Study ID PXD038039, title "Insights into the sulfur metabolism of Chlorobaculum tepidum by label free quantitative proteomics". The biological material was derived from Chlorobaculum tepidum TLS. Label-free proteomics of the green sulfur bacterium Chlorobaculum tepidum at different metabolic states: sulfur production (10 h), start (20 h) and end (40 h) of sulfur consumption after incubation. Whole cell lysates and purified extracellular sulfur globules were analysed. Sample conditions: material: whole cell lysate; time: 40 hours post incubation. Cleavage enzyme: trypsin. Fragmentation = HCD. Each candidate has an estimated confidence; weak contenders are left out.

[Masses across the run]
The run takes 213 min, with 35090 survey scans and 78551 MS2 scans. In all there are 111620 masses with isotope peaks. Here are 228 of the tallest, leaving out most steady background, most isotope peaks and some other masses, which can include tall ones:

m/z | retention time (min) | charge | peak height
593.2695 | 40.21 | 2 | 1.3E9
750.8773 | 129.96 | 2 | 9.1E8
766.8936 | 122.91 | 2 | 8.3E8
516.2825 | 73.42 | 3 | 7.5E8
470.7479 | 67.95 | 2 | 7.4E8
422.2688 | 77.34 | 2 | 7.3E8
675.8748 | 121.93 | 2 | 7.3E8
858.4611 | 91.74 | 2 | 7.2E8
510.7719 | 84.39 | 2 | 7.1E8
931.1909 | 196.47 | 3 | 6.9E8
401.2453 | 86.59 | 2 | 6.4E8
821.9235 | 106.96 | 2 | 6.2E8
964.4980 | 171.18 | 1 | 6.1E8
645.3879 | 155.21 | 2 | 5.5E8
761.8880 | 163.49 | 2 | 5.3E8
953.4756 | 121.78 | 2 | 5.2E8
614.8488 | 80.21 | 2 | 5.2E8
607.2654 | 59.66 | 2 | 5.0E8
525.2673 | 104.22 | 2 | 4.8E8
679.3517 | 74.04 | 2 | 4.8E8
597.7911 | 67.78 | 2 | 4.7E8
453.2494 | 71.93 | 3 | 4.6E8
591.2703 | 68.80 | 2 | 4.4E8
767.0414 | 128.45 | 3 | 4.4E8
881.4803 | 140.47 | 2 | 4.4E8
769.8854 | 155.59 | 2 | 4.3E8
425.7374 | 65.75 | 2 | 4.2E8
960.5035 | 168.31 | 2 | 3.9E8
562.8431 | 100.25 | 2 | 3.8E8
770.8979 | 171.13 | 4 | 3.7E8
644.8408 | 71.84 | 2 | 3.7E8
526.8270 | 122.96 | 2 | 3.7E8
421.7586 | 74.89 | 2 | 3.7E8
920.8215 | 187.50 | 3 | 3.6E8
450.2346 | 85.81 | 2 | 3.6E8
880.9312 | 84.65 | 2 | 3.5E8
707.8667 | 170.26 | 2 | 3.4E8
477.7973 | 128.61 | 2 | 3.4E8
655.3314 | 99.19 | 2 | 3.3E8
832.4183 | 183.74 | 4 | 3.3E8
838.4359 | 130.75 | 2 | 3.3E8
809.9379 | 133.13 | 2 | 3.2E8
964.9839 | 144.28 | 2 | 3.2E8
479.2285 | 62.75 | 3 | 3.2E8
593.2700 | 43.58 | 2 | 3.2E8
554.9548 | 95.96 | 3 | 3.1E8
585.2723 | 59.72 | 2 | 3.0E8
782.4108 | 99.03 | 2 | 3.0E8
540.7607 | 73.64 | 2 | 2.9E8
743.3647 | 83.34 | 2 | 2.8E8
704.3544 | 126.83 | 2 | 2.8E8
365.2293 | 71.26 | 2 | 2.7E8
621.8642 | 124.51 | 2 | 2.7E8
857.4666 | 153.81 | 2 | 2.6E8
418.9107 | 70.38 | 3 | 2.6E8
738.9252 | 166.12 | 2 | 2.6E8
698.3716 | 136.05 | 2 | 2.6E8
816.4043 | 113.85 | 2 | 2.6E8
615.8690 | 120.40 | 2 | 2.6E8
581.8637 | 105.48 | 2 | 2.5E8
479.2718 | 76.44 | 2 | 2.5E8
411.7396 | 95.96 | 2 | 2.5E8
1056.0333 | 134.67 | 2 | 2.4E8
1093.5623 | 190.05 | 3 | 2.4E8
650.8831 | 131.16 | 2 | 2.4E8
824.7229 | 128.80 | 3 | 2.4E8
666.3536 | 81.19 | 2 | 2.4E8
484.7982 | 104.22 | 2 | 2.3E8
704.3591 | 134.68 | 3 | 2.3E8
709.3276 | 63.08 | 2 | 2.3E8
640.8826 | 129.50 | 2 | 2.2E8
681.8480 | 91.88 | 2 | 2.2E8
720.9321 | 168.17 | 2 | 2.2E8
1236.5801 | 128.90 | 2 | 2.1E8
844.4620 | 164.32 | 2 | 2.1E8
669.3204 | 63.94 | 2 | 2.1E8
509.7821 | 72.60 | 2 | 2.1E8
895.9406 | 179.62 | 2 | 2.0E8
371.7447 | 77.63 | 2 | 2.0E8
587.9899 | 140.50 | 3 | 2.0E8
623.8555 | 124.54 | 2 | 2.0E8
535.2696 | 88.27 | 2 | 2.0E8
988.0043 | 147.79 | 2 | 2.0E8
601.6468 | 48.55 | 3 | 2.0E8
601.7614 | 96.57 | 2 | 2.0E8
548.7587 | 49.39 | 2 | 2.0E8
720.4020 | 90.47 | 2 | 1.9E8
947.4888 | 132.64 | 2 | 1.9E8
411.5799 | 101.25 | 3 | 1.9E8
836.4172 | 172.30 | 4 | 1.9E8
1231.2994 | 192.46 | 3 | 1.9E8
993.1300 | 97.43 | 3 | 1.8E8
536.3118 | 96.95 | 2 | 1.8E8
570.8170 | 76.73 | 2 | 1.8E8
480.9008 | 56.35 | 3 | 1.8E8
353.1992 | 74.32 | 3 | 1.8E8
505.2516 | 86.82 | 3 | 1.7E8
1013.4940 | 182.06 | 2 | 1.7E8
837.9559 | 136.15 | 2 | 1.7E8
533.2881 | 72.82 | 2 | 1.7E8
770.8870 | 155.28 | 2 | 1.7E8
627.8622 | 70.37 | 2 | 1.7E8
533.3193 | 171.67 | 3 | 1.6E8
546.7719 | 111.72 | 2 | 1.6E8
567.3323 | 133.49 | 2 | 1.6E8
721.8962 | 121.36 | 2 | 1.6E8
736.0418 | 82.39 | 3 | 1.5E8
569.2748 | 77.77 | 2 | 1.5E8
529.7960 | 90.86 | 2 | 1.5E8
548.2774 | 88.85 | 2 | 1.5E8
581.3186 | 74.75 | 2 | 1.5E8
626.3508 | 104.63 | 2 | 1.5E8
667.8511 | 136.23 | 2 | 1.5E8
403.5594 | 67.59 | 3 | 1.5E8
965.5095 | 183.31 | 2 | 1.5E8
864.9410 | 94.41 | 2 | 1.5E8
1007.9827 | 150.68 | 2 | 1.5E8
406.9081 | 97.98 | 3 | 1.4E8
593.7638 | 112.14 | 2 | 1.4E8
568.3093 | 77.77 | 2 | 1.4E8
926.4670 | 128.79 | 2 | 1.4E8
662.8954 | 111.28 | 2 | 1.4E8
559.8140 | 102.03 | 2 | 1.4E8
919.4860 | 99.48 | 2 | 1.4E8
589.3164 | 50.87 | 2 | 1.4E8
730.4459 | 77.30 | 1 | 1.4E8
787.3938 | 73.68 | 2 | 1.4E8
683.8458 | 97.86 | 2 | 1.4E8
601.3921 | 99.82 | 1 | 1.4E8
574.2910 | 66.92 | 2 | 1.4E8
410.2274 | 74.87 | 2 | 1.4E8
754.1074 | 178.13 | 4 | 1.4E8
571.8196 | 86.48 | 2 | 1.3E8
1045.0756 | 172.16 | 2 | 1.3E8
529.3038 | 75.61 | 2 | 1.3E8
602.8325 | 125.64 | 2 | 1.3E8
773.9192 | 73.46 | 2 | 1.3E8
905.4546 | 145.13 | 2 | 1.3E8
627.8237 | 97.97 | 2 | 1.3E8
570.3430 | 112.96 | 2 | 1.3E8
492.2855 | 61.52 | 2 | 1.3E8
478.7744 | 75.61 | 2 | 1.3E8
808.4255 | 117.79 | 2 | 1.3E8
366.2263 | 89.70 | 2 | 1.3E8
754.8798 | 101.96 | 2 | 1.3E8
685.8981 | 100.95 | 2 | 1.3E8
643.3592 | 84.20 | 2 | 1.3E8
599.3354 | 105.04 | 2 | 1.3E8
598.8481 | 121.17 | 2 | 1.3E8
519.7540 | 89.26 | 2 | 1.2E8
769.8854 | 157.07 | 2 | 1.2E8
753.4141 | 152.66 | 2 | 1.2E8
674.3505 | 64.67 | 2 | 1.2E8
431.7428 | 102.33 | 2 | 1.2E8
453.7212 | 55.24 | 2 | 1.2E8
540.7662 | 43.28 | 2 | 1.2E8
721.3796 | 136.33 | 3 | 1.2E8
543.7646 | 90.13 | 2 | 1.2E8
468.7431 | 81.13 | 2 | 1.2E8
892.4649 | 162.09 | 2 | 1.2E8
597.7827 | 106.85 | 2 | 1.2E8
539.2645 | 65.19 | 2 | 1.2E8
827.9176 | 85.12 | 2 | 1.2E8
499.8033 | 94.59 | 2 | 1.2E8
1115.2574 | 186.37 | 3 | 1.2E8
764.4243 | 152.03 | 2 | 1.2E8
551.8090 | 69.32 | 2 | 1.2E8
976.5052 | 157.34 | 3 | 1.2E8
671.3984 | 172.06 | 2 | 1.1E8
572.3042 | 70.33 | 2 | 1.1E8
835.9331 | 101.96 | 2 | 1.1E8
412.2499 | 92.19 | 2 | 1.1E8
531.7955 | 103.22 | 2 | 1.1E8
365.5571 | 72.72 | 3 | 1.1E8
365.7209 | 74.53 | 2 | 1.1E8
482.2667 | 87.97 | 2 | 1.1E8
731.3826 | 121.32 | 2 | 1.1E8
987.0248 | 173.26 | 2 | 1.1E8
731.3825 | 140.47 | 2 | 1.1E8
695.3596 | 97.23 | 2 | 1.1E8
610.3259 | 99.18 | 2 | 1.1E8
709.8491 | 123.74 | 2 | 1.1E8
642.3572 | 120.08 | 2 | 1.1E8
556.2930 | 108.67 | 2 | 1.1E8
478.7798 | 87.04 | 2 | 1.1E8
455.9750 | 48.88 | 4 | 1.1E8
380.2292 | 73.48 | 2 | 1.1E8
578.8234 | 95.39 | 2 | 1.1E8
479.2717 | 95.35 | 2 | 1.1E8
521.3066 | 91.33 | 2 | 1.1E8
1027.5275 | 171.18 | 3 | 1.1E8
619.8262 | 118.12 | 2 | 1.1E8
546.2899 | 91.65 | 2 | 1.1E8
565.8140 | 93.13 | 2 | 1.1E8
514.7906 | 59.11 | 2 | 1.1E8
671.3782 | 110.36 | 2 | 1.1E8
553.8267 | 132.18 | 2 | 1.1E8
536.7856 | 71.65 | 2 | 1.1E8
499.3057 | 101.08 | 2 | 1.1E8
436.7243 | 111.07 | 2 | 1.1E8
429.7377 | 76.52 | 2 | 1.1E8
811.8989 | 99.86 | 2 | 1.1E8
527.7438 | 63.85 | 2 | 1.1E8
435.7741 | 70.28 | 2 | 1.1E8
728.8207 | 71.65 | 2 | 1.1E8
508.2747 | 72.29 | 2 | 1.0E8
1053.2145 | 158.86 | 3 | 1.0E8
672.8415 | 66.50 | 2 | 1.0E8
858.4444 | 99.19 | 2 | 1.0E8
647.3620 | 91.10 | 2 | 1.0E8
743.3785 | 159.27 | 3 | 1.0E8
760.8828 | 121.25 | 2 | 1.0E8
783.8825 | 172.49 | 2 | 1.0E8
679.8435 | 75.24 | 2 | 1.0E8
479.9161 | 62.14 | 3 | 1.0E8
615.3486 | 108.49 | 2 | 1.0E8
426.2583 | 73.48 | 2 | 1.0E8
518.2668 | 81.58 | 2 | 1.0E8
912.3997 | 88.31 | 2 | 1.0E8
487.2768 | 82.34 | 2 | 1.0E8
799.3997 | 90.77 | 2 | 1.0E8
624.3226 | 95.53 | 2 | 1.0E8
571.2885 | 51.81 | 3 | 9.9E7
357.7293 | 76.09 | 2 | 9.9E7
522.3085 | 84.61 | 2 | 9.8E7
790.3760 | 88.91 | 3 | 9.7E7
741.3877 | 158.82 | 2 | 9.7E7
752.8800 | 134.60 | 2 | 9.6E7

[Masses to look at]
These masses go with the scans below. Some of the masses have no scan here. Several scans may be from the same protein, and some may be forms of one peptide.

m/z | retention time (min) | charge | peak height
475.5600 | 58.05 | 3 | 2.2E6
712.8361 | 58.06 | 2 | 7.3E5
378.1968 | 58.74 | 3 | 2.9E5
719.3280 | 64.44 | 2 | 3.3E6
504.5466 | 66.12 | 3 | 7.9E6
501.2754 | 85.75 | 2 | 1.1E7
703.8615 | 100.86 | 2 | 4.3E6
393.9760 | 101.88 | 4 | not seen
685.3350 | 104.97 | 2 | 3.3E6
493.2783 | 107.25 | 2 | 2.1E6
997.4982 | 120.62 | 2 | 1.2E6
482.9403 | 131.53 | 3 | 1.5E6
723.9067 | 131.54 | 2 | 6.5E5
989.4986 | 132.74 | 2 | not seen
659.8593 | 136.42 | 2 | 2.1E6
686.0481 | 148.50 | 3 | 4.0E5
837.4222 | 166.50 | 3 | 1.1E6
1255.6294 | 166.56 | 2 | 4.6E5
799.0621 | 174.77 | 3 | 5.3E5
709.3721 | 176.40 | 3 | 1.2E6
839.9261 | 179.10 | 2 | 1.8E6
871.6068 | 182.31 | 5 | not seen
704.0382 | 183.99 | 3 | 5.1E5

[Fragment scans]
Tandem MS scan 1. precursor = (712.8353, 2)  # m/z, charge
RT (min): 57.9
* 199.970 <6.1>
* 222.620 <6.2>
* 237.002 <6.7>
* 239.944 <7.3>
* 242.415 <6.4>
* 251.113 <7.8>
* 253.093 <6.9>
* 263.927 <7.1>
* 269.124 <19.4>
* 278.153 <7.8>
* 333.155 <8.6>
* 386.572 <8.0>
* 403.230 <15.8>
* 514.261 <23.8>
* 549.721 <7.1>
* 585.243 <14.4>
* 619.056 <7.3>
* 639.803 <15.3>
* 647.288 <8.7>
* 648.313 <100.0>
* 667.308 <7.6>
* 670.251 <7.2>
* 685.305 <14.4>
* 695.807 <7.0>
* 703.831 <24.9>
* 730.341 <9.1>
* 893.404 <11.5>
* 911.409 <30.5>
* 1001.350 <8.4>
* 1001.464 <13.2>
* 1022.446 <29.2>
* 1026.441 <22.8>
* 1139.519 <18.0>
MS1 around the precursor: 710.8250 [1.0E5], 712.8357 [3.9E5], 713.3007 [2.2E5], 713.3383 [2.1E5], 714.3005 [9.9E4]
Best match: ERIDSEYEVER (very high)
From: Helix-turn-helix protein, CopG family (CT0820, Q8KE70)
Peak annotations: 403.230 y3 | 911.409 y7 | 1026.441 y8 | 1139.519 y9 | 648.313 y10^2 | 514.261 b4 | 730.341 b6 | 893.404 b7 | 1022.446 b8 | 639.803 y10-NH3^2 | 269.124 b2-NH3 | 703.831 prec-H2O^2

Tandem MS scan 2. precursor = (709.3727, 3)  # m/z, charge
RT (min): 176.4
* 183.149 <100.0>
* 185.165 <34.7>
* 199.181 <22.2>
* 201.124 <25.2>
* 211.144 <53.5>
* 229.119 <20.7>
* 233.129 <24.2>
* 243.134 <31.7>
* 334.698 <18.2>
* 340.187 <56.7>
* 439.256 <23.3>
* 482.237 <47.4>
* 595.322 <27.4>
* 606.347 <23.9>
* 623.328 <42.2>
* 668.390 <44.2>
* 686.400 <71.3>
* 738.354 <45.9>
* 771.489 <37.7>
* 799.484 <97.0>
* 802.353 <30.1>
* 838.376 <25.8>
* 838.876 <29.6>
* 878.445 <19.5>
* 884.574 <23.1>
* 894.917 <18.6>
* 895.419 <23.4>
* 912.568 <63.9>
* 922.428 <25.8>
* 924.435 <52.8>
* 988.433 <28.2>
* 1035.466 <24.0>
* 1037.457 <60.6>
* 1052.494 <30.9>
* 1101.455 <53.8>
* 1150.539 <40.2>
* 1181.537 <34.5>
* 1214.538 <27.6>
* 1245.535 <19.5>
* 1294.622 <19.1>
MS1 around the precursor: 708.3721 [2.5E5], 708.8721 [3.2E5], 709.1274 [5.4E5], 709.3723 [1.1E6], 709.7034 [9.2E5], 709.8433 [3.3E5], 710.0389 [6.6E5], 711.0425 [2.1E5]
Best match: RLPAFTILLDDEM(+15.99)LGSYR (high)
From: NAD kinase (nadK, Q8KG83)
Peak annotations: 482.237 y4 | 595.322 y5 | 1101.455 y9 | 1214.538 y10 | 686.400 b6 | 799.484 b7 | 912.568 b8 | 922.428 y8-CH4SO | 1037.457 y9-CH4SO | 1150.539 y10-CH4SO | 668.390 b6-H2O | 334.698 b6-H2O^2 | 771.489 a7 | 884.574 a8

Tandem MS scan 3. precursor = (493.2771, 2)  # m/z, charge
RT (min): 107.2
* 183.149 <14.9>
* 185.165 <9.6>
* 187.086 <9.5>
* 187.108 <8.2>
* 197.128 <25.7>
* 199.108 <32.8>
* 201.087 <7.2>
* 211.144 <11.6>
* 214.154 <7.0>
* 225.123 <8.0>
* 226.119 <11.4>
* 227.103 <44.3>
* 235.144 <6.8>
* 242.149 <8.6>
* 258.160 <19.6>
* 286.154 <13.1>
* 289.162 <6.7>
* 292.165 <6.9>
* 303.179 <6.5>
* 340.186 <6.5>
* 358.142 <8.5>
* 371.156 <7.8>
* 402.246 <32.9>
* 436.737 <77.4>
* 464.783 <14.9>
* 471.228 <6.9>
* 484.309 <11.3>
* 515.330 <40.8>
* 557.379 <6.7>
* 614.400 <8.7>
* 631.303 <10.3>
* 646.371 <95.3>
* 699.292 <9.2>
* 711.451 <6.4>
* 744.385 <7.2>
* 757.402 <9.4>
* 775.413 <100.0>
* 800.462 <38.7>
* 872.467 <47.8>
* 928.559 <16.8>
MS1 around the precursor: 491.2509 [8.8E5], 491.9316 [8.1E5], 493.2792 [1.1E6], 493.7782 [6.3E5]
Best match: LPEMLLNR (very high)
From: Helix-turn-helix protein, CopG family (CT0820, Q8KE70)
Peak annotations: 289.162 y2 | 402.246 y3 | 515.330 y4 | 646.371 y5 | 775.413 y6 | 872.467 y7 | 436.737 y7^2 | 211.144 b2 | 340.186 b3 | 471.228 b4 | 757.402 y6-H2O | 183.149 a2 | 199.108 internal PE-CO | 227.103 internal PE | 358.142 internal PEM

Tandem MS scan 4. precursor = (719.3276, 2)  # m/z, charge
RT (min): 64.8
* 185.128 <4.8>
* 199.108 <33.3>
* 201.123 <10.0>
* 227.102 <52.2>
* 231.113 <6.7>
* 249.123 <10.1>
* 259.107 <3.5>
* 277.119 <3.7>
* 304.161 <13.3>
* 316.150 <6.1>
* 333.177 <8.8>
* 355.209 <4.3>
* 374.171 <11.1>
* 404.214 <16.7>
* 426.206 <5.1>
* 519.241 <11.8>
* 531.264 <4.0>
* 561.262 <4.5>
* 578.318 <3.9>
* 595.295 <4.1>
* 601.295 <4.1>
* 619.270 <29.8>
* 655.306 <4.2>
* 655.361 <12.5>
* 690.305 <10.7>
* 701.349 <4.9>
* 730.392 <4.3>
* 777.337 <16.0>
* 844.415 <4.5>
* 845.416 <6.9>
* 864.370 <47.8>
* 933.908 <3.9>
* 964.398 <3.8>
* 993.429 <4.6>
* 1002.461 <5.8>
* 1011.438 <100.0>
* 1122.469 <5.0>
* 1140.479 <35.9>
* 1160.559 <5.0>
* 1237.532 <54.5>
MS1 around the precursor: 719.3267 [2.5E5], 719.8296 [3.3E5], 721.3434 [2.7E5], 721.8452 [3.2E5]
Best match: TVPEFSSEQEER (very high)
From: Helix-turn-helix protein, CopG family (CT0820, Q8KE70)
Peak annotations: 304.161 y2 | 561.262 y4 | 690.305 y5 | 777.337 y6 | 864.370 y7 | 1011.438 y8 | 1140.479 y9 | 1237.532 y10 | 619.270 y10^2 | 201.123 b2 | 993.429 y8-H2O | 1122.469 y9-H2O | 199.108 internal PE-CO | 227.102 internal PE | 249.123 internal EF-CO | 259.107 internal EF-H2O | 277.119 internal EF | 374.171 internal PEF

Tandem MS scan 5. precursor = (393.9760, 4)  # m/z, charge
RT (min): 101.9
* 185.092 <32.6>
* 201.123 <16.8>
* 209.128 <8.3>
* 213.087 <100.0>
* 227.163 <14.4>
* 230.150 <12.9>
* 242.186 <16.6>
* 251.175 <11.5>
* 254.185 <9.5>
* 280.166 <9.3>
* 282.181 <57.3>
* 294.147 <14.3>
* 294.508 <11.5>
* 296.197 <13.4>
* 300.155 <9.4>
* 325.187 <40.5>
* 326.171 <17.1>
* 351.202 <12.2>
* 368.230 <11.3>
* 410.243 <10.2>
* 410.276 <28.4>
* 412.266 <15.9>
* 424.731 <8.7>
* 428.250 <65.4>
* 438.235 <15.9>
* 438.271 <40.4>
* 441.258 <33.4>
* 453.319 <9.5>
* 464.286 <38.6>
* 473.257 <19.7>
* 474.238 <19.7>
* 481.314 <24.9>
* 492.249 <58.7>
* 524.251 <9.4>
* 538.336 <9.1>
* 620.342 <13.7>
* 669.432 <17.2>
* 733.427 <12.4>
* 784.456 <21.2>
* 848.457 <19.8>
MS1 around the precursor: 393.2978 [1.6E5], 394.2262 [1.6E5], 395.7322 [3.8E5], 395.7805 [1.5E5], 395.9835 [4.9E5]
Best match: AKPAIFPDLKPTM(+15.99)K (very high)
From: Helix-turn-helix protein, CopG family (CT0820, Q8KE70)
Peak annotations: 294.147 y2 | 492.249 y4 | 620.342 y5 | 733.427 y6 | 848.457 y7 | 424.731 y7^2 | 473.257 y8^2 | 368.230 b4 | 481.314 b5 | 230.150 y2-CH4SO | 428.250 y4-CH4SO | 474.238 y4-H2O | 669.432 y6-CH4SO | 784.456 y7-CH4SO | 441.258 y8-CH4SO^2 | 280.166 b3-NH3 | 351.202 b4-NH3 | 464.286 b5-NH3 | 453.319 a5 | 282.181 internal PAI | 326.171 internal PDL | 410.276 internal KPAI

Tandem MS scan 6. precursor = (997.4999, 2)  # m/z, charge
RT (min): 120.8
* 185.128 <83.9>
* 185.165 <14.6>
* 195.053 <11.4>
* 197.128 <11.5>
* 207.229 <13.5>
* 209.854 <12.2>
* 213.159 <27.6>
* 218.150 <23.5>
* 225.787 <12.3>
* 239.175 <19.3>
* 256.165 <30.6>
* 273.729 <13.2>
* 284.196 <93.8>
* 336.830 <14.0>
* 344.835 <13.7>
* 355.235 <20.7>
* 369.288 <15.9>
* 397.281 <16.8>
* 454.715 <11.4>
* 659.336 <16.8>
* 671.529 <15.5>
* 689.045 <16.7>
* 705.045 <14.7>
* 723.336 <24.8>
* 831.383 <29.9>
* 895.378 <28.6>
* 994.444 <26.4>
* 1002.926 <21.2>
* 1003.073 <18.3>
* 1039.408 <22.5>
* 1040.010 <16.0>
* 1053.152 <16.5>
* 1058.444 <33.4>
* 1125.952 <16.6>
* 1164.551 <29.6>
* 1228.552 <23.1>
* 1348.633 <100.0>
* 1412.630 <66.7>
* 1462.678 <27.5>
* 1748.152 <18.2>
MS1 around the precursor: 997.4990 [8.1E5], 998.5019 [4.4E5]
Best match: ALVLANPSGLYGDSM(+15.99)DGVAK (high)
From: Dihydrolipoamide acetyltransferase, putative (CT0524, Q8KF08)
Peak annotations: 218.150 y2 | 723.336 y7 | 895.378 y9 | 1058.444 y10 | 1228.552 y12 | 1412.630 y14 | 185.128 b2 | 284.196 b3 | 397.281 b4 | 659.336 y7-CH4SO | 831.383 y9-CH4SO | 994.444 y10-CH4SO | 1164.551 y12-CH4SO | 1348.633 y14-CH4SO | 1462.678 y15-CH4SO | 369.288 a4

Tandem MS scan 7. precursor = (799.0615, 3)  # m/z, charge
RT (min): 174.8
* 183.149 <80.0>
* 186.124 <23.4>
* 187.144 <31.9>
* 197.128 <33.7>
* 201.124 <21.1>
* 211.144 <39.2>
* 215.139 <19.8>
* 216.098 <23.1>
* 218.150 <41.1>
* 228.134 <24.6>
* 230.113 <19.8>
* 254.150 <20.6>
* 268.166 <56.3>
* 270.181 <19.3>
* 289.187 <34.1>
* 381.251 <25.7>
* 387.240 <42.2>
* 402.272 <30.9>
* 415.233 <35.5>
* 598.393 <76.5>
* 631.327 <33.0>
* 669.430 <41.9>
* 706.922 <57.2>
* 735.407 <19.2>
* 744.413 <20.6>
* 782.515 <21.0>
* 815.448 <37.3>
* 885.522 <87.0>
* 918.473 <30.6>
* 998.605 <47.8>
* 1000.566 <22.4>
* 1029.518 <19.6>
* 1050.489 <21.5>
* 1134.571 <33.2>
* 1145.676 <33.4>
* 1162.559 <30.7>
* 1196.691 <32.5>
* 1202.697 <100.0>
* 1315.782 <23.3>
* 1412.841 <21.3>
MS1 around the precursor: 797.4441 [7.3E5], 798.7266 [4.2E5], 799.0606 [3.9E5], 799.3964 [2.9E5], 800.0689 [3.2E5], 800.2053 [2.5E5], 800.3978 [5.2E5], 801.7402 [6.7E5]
Best match: TQSQDRWFIWQLSEELEAK selected as M+1 (low)
From: Dihydrolipoamide acetyltransferase, putative (CT0524, Q8KF08), if the peptide is right
Peak annotations: 218.150 y2 | 918.473 y8 | 230.113 b2 | 1162.559 b9 | 201.124 y2-NH3 | 1029.518 y9-NH3 | 1134.571 a9

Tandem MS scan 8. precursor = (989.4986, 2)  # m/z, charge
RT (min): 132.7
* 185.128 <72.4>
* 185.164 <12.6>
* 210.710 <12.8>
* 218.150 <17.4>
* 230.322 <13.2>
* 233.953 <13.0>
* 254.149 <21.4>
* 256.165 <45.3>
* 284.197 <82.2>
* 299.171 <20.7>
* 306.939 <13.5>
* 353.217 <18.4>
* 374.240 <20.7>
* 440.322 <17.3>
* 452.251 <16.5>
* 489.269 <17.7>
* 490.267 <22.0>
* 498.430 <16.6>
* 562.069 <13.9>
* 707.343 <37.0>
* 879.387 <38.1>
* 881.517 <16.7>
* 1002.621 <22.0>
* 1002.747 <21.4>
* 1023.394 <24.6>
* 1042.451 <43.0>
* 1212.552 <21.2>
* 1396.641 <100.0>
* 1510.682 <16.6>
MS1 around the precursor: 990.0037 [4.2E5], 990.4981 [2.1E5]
Compared with scan 6, the neutral mass is about 16.00 Da lighter. The peaks in common include scan 6's b2, b3 and y2. Shifted by that mass: scan 6's y7 to 707.343, y9 to 879.387, y10 to 1042.451, y12 to 1212.552, y14 to 1396.641.
Best match: ALVLANPSGLYGDSMDGVAK (very high)
From: Dihydrolipoamide acetyltransferase, putative (CT0524, Q8KF08)
Peak annotations: 218.150 y2 | 374.240 y4 | 489.269 y5 | 707.343 y7 | 879.387 y9 | 1042.451 y10 | 1212.552 y12 | 1396.641 y14 | 1510.682 y15 | 185.128 b2 | 284.197 b3 | 299.171 internal LAN

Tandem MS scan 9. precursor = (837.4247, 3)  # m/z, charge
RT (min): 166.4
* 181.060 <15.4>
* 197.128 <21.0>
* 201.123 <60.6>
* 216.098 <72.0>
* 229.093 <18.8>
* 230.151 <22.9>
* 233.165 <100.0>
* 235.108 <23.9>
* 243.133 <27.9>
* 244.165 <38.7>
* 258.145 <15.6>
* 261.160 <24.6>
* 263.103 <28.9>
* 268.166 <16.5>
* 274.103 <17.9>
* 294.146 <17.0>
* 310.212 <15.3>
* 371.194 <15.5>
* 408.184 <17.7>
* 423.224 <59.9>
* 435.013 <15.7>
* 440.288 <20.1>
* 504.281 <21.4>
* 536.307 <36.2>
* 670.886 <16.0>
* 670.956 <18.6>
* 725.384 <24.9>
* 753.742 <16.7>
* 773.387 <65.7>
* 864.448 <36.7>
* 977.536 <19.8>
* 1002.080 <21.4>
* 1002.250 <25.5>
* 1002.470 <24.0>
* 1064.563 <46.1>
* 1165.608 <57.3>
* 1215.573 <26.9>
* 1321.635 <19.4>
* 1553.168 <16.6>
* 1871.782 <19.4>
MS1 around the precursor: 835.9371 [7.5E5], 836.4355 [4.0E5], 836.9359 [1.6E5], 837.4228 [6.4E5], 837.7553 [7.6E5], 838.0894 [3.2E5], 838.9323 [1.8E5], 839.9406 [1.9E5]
Best match: SQLEATLESGESLTSLNDVIFEK (high)
From: NAD kinase (nadK, Q8KG83)
Peak annotations: 423.224 y3 | 536.307 y4 | 864.448 y7 | 977.536 y8 | 1064.563 y9 | 1165.608 y10 | 216.098 b2 | 258.145 y2-H2O | 725.384 b7-H2O | 274.103 internal ESG | 371.194 internal QLE

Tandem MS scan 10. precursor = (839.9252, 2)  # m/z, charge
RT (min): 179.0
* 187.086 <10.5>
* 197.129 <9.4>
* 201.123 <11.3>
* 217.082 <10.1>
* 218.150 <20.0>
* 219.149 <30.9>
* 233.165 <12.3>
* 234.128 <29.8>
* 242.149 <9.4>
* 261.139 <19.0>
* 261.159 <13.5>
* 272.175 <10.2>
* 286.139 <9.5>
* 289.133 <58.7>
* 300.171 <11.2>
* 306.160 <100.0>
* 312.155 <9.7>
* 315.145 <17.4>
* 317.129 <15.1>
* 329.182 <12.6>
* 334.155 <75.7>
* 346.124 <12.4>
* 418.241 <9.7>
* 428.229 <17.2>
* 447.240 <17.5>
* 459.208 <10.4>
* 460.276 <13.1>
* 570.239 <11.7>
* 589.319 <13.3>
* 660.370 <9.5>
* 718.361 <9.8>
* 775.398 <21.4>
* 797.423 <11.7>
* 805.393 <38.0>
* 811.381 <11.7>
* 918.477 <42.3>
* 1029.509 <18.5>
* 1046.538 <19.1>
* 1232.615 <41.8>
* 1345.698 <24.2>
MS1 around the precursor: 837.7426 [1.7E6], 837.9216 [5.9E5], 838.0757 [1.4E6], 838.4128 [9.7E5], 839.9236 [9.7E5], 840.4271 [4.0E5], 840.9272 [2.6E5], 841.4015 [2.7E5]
Best match: WFIWQLSEELEAK (very high)
From: Dihydrolipoamide acetyltransferase, putative (CT0524, Q8KF08)
Peak annotations: 218.150 y2 | 460.276 y4 | 589.319 y5 | 718.361 y6 | 805.393 y7 | 918.477 y8 | 1046.538 y9 | 1232.615 y10 | 1345.698 y11 | 334.155 b2 | 447.240 b3 | 201.123 y2-NH3 | 329.182 y3-H2O | 1029.509 y9-NH3 | 306.160 a2 | 217.082 internal SE | 233.165 internal FI-CO | 242.149 internal QL | 261.159 internal FI | 272.175 internal IW-CO | 300.171 internal IW | 315.145 internal WQ | 346.124 internal SEE | 428.229 internal IWQ | 459.208 internal LSEE

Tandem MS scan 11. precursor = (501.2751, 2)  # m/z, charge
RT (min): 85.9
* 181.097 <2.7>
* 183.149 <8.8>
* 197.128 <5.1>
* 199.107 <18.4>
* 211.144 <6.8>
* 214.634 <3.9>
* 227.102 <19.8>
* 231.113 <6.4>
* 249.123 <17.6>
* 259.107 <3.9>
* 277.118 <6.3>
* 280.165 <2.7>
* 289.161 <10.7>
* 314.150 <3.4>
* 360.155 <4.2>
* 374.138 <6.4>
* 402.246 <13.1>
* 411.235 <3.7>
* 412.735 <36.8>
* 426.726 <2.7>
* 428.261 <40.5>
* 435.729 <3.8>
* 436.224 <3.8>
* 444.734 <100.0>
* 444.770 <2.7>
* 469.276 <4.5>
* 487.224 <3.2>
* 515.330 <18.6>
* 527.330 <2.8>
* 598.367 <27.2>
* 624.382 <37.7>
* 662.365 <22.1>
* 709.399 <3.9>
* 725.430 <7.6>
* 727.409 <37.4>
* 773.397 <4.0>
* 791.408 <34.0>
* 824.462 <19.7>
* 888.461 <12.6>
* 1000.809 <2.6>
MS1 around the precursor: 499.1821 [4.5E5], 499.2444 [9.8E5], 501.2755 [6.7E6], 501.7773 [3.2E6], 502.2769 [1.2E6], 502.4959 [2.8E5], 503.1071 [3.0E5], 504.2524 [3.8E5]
Compared with scan 3, this peptide measures about 16.00 Da heavier. Shared peaks include that scan's b2, y2, y3 and y4. Moved by the same mass, divided by the ion's charge: that scan's b4 to 487.224, y5 to 662.365, y6 to 791.408, y7 to 888.461, y7^2 to 444.734.
Best match: LPEM(+15.99)LLNR (very high)
From: Helix-turn-helix protein, CopG family (CT0820, Q8KE70)
Peak annotations: 289.161 y2 | 402.246 y3 | 515.330 y4 | 662.365 y5 | 791.408 y6 | 888.461 y7 | 444.734 y7^2 | 211.144 b2 | 487.224 b4 | 598.367 y5-CH4SO | 727.409 y6-CH4SO | 773.397 y6-H2O | 824.462 y7-CH4SO | 412.735 y7-CH4SO^2 | 435.729 y7-H2O^2 | 436.224 y7-NH3^2 | 183.149 a2 | 469.276 prec-CH4SO^2 | 199.107 internal PE-CO | 227.102 internal PE | 374.138 internal PEM(+15.99)

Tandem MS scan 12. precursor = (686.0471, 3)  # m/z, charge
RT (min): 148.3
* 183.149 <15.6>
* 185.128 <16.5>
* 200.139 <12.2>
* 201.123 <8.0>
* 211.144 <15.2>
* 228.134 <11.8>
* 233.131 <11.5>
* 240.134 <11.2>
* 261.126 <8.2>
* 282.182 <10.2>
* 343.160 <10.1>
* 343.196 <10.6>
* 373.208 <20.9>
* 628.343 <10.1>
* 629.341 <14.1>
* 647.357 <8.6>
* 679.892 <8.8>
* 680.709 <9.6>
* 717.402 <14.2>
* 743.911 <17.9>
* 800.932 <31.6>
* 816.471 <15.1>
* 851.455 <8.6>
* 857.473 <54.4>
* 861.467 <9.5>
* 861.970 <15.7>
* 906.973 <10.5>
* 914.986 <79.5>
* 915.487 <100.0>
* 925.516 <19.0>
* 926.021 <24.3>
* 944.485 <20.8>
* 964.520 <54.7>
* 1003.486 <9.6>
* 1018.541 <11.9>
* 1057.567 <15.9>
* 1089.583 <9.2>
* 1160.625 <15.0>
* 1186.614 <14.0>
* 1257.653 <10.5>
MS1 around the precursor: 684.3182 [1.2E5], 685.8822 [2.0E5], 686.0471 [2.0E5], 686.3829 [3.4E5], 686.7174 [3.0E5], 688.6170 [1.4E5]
Best match: KVDLNLINQFSRPLQDR (high)
From: Dihydrolipoamide acetyltransferase, putative (CT0524, Q8KF08)
Peak annotations: 628.343 y5 | 1018.541 y8 | 743.911 y12^2 | 800.932 y13^2 | 857.473 y14^2 | 914.986 y15^2 | 964.520 y16^2 | 343.196 b3 | 211.144 b2-NH3 | 343.160 internal DLN | 915.487 y15^2 iso1

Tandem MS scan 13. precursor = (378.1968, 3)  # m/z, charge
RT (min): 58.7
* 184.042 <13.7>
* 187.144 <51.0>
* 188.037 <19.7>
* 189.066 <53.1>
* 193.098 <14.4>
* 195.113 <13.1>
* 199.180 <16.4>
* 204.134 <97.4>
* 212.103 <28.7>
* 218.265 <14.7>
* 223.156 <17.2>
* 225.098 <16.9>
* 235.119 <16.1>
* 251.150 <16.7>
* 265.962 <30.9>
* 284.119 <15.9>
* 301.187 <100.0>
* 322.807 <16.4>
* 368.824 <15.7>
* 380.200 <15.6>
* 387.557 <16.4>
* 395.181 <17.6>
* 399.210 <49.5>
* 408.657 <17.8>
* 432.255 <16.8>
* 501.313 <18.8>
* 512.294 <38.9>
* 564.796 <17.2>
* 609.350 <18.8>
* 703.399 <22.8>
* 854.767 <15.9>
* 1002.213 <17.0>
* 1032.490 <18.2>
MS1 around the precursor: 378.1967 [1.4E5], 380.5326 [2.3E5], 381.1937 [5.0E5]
Best match: no peptide assigned

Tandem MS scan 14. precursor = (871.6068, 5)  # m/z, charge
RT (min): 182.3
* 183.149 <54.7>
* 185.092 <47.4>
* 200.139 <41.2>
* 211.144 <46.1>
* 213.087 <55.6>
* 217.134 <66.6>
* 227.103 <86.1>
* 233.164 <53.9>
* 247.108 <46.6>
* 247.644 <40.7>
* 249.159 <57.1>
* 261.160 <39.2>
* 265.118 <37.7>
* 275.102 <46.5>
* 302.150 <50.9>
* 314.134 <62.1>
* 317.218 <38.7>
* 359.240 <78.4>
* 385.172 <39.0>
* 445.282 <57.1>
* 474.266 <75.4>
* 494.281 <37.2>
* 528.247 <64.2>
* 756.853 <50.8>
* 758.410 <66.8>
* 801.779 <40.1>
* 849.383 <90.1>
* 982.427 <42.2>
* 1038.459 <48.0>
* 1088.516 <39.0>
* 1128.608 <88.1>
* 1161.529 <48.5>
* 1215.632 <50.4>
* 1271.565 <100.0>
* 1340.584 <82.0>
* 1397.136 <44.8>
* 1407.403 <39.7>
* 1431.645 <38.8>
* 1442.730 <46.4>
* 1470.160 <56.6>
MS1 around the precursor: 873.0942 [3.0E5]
Best match: EYGPPDSPFTPLLFIHGYGGMIEHWNDNIPSFDDRYR selected as M+1 (low)
From: Dihydrolipoamide acetyltransferase, putative (CT0524, Q8KF08), if the peptide is right
Peak annotations: 494.281 y3 | 247.644 y3^2 | 528.247 y8^2 | 849.383 y13^2 | 982.427 y15^2 | 1161.529 y19^2 | 1271.565 y21^2 | 1470.160 y24^2 | 1038.459 y8-NH3 | 275.102 b2-H2O | 265.118 a2 | 302.150 internal GMI

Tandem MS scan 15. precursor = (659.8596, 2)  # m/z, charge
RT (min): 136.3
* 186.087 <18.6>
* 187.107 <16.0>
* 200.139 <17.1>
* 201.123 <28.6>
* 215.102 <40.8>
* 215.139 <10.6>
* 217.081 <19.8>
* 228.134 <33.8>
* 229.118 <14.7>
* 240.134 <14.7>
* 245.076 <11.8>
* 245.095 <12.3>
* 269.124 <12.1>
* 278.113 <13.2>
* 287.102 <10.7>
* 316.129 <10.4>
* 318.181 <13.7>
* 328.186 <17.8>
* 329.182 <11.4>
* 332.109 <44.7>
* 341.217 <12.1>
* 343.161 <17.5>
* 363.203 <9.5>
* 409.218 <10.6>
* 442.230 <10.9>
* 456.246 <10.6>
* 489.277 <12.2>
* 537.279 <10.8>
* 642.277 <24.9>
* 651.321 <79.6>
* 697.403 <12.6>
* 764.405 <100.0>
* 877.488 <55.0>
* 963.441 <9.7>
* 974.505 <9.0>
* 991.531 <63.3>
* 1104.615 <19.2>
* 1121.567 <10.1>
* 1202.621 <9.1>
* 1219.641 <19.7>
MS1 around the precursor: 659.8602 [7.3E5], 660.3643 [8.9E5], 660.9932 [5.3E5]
Best match: VDLNLINQFSR (very high)
From: Dihydrolipoamide acetyltransferase, putative (CT0524, Q8KF08)
Peak annotations: 409.218 y3 | 537.279 y4 | 651.321 y5 | 764.405 y6 | 877.488 y7 | 991.531 y8 | 1104.615 y9 | 1219.641 y10 | 215.102 b2 | 328.186 b3 | 442.230 b4 | 974.505 y8-NH3 | 1202.621 y10-NH3 | 187.107 a2 | 200.139 internal LN-CO | 201.123 internal DL-CO | 228.134 internal LN | 229.118 internal DL | 341.217 internal LNL | 343.161 internal DLN | 456.246 internal DLNL

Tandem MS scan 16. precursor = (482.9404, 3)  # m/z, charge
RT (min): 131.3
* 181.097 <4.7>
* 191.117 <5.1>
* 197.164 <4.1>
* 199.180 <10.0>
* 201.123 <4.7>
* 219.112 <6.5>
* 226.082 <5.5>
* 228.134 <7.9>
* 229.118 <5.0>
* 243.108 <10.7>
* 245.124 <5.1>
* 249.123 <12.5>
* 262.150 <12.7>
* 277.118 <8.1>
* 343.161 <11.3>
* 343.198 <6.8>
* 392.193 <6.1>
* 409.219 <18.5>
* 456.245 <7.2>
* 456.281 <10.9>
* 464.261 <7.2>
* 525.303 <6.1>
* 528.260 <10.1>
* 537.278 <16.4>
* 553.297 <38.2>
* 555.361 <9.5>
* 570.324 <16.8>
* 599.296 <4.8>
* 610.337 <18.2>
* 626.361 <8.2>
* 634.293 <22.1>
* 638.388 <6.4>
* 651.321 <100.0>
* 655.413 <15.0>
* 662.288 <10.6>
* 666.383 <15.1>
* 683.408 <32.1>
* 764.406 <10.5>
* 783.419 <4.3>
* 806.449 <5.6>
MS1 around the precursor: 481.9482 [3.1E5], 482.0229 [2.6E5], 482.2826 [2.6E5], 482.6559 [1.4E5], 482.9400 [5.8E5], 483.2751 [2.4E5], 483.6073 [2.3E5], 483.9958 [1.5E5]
Compared with scan 15, the neutral mass is about 128.09 Da heavier. Recurring here: that scan's y3, y4, y5 and y6. Shifted by that mass: scan 15's b2 to 343.198 (b3 here), b3 to 456.281 (b4 here), b4 to 570.324 (b5 here).
Best match: KVDLNLINQFSR (very high)
From: Dihydrolipoamide acetyltransferase, putative (CT0524, Q8KF08)
Peak annotations: 262.150 y2 | 409.219 y3 | 537.278 y4 | 651.321 y5 | 764.406 y6 | 343.198 b3 | 456.281 b4 | 570.324 b5 | 683.408 b6 | 245.124 y2-NH3 | 392.193 y3-NH3 | 634.293 y5-NH3 | 553.297 b5-NH3 | 666.383 b6-NH3 | 655.413 a6 | 201.123 internal DL-CO | 228.134 internal LN | 229.118 internal DL | 243.108 internal NQ | 343.161 internal DLN | 456.245 internal DLNL

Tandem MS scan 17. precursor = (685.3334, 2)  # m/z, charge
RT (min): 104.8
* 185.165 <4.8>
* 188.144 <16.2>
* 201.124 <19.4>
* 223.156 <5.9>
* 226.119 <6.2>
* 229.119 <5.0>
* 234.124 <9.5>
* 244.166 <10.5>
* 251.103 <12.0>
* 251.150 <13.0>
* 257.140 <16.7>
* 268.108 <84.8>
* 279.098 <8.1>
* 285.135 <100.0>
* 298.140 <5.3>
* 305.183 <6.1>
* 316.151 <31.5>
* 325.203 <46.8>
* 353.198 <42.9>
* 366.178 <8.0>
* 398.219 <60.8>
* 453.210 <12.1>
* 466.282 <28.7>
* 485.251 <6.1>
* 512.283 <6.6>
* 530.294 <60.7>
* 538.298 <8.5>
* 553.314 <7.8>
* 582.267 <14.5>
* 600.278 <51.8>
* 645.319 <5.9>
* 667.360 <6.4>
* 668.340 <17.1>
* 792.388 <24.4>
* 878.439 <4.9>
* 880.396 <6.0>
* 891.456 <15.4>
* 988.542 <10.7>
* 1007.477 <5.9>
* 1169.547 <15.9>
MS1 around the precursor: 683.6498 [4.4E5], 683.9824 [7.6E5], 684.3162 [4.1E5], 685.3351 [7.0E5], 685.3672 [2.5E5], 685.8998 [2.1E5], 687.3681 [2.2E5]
Best match: SIDYVFDPQSAK (very high)
From: NAD kinase (nadK, Q8KG83)
Peak annotations: 305.183 y3 | 530.294 y5 | 645.319 y6 | 792.388 y7 | 891.456 y8 | 1169.547 y10 | 201.124 b2 | 316.151 b3 | 512.283 y5-H2O | 298.140 b3-H2O

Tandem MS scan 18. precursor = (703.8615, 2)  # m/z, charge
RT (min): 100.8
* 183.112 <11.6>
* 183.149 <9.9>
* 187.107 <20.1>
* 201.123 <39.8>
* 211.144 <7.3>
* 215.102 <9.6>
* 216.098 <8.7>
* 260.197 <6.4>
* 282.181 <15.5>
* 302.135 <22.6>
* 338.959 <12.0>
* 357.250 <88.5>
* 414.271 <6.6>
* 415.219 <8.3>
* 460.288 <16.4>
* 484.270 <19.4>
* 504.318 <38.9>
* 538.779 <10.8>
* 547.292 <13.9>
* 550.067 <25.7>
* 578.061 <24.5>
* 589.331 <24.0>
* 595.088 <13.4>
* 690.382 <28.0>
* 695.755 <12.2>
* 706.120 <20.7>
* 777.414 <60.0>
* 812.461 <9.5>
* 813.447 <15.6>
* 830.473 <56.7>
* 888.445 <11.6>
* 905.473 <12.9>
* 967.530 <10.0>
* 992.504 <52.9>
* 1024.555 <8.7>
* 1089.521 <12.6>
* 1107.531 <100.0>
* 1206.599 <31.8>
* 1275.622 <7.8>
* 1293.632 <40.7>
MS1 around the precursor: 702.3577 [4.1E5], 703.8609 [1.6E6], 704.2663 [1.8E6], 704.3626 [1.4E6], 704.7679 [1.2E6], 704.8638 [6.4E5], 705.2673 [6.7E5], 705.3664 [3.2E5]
Best match: ISVDSQSGEFPLK (very high)
From: NAD kinase (nadK, Q8KG83)
Peak annotations: 260.197 y2 | 357.250 y3 | 504.318 y4 | 690.382 y6 | 777.414 y7 | 905.473 y8 | 992.504 y9 | 1107.531 y10 | 1206.599 y11 | 1293.632 y12 | 201.123 b2 | 415.219 b4 | 888.445 y8-NH3 | 1089.521 y10-H2O | 1275.622 y12-H2O | 183.112 b2-H2O | 282.181 b3-H2O | 183.149 internal PL-CO | 187.107 internal SV | 211.144 internal PL | 215.102 internal VD | 216.098 internal SQ | 302.135 internal SVD

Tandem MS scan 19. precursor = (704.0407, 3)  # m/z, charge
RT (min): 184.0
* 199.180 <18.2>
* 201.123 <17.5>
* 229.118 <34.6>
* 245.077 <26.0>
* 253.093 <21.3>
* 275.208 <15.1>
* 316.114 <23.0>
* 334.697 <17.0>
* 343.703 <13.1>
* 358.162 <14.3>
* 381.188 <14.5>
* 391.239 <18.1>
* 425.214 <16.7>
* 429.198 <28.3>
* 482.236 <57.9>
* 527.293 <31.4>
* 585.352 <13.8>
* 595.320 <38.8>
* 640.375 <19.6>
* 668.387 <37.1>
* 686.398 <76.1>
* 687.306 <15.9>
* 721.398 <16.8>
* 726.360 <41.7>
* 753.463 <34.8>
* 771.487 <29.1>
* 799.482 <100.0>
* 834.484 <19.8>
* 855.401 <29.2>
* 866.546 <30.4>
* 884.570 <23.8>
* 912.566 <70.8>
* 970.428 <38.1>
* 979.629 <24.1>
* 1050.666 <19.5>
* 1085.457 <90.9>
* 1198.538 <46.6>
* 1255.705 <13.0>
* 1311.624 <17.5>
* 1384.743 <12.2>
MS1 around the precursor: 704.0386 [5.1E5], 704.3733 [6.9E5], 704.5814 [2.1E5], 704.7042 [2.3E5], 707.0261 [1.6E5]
Against scan 2, this peptide measures about 16.00 Da lighter. Recurring here: scan 2's b6, b7, b8, y4 and y5. Shifted by that mass: scan 2's y9 to 1085.457, y10 to 1198.538.
Best match: RLPAFTILLDDEMLGSYR (very high)
From: NAD kinase (nadK, Q8KG83)
Peak annotations: 425.214 y3 | 482.236 y4 | 595.320 y5 | 726.360 y6 | 855.401 y7 | 970.428 y8 | 1085.457 y9 | 1198.538 y10 | 1311.624 y11 | 585.352 b5 | 686.398 b6 | 343.703 b6^2 | 799.482 b7 | 912.566 b8 | 1255.705 b11 | 1384.743 b12 | 668.387 b6-H2O | 334.697 b6-H2O^2 | 391.239 b7-H2O^2 | 771.487 a7 | 884.570 a8 | 201.123 internal LD-CO | 229.118 internal LD | 245.077 internal DE

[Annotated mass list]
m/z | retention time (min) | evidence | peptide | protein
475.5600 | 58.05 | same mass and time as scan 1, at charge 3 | ERIDSEYEVER | Helix-turn-helix protein, CopG family (Q8KE70)
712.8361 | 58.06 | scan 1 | ERIDSEYEVER | Helix-turn-helix protein, CopG family (Q8KE70)
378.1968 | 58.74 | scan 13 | not assigned | -
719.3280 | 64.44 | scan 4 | TVPEFSSEQEER | Helix-turn-helix protein, CopG family (Q8KE70)
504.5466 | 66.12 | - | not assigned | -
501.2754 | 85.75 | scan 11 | LPEM(+15.99)LLNR | Helix-turn-helix protein, CopG family (Q8KE70)
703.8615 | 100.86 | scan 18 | ISVDSQSGEFPLK | nadK
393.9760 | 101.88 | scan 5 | AKPAIFPDLKPTM(+15.99)K | Helix-turn-helix protein, CopG family (Q8KE70)
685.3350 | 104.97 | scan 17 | SIDYVFDPQSAK | nadK
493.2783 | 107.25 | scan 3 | LPEMLLNR | Helix-turn-helix protein, CopG family (Q8KE70)
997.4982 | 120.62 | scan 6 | ALVLANPSGLYGDSM(+15.99)DGVAK | Dihydrolipoamide acetyltransferase, putative (Q8KF08)
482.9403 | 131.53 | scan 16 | KVDLNLINQFSR | Dihydrolipoamide acetyltransferase, putative (Q8KF08)
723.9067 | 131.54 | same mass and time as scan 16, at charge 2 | KVDLNLINQFSR | Dihydrolipoamide acetyltransferase, putative (Q8KF08)
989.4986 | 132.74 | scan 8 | ALVLANPSGLYGDSMDGVAK | Dihydrolipoamide acetyltransferase, putative (Q8KF08)
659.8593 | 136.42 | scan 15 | VDLNLINQFSR | Dihydrolipoamide acetyltransferase, putative (Q8KF08)
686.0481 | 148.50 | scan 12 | KVDLNLINQFSRPLQDR | Dihydrolipoamide acetyltransferase, putative (Q8KF08)
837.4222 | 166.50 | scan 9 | SQLEATLESGESLTSLNDVIFEK | nadK
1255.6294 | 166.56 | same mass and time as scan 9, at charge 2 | SQLEATLESGESLTSLNDVIFEK | nadK
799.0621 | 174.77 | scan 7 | TQSQDRWFIWQLSEELEAK selected as M+1 (uncertain) | Dihydrolipoamide acetyltransferase, putative (Q8KF08), if the peptide is right
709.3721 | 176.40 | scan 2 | RLPAFTILLDDEM(+15.99)LGSYR | nadK
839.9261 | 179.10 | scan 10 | WFIWQLSEELEAK | Dihydrolipoamide acetyltransferase, putative (Q8KF08)
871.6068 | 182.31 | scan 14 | EYGPPDSPFTPLLFIHGYGGMIEHWNDNIPSFDDRYR selected as M+1 (uncertain) | Dihydrolipoamide acetyltransferase, putative (Q8KF08), if the peptide is right
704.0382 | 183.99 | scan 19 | RLPAFTILLDDEMLGSYR | nadK

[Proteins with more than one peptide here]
- Scans 1, 3, 4, 5 and 11: 4 peptides of Helix-turn-helix protein, CopG family (CT0820, Q8KE70). These scans cover residues 7-18, 35-48, 54-61 and 83-93 of its 101 residues.
- Scans 2, 9, 17, 18 and 19: 4 peptides of NAD kinase (nadK, Q8KG83). These scans cover residues 29-40, 118-140, 146-163 and 219-231 of its 283 residues.
- Scans 6, 8, 10, 12, 15 and 16: 5 peptides of Dihydrolipoamide acetyltransferase, putative (CT0524, Q8KF08). These scans cover residues 9-21, 127-146 and 184-200 of its 289 residues. Scans 7 and 14 may belong here too.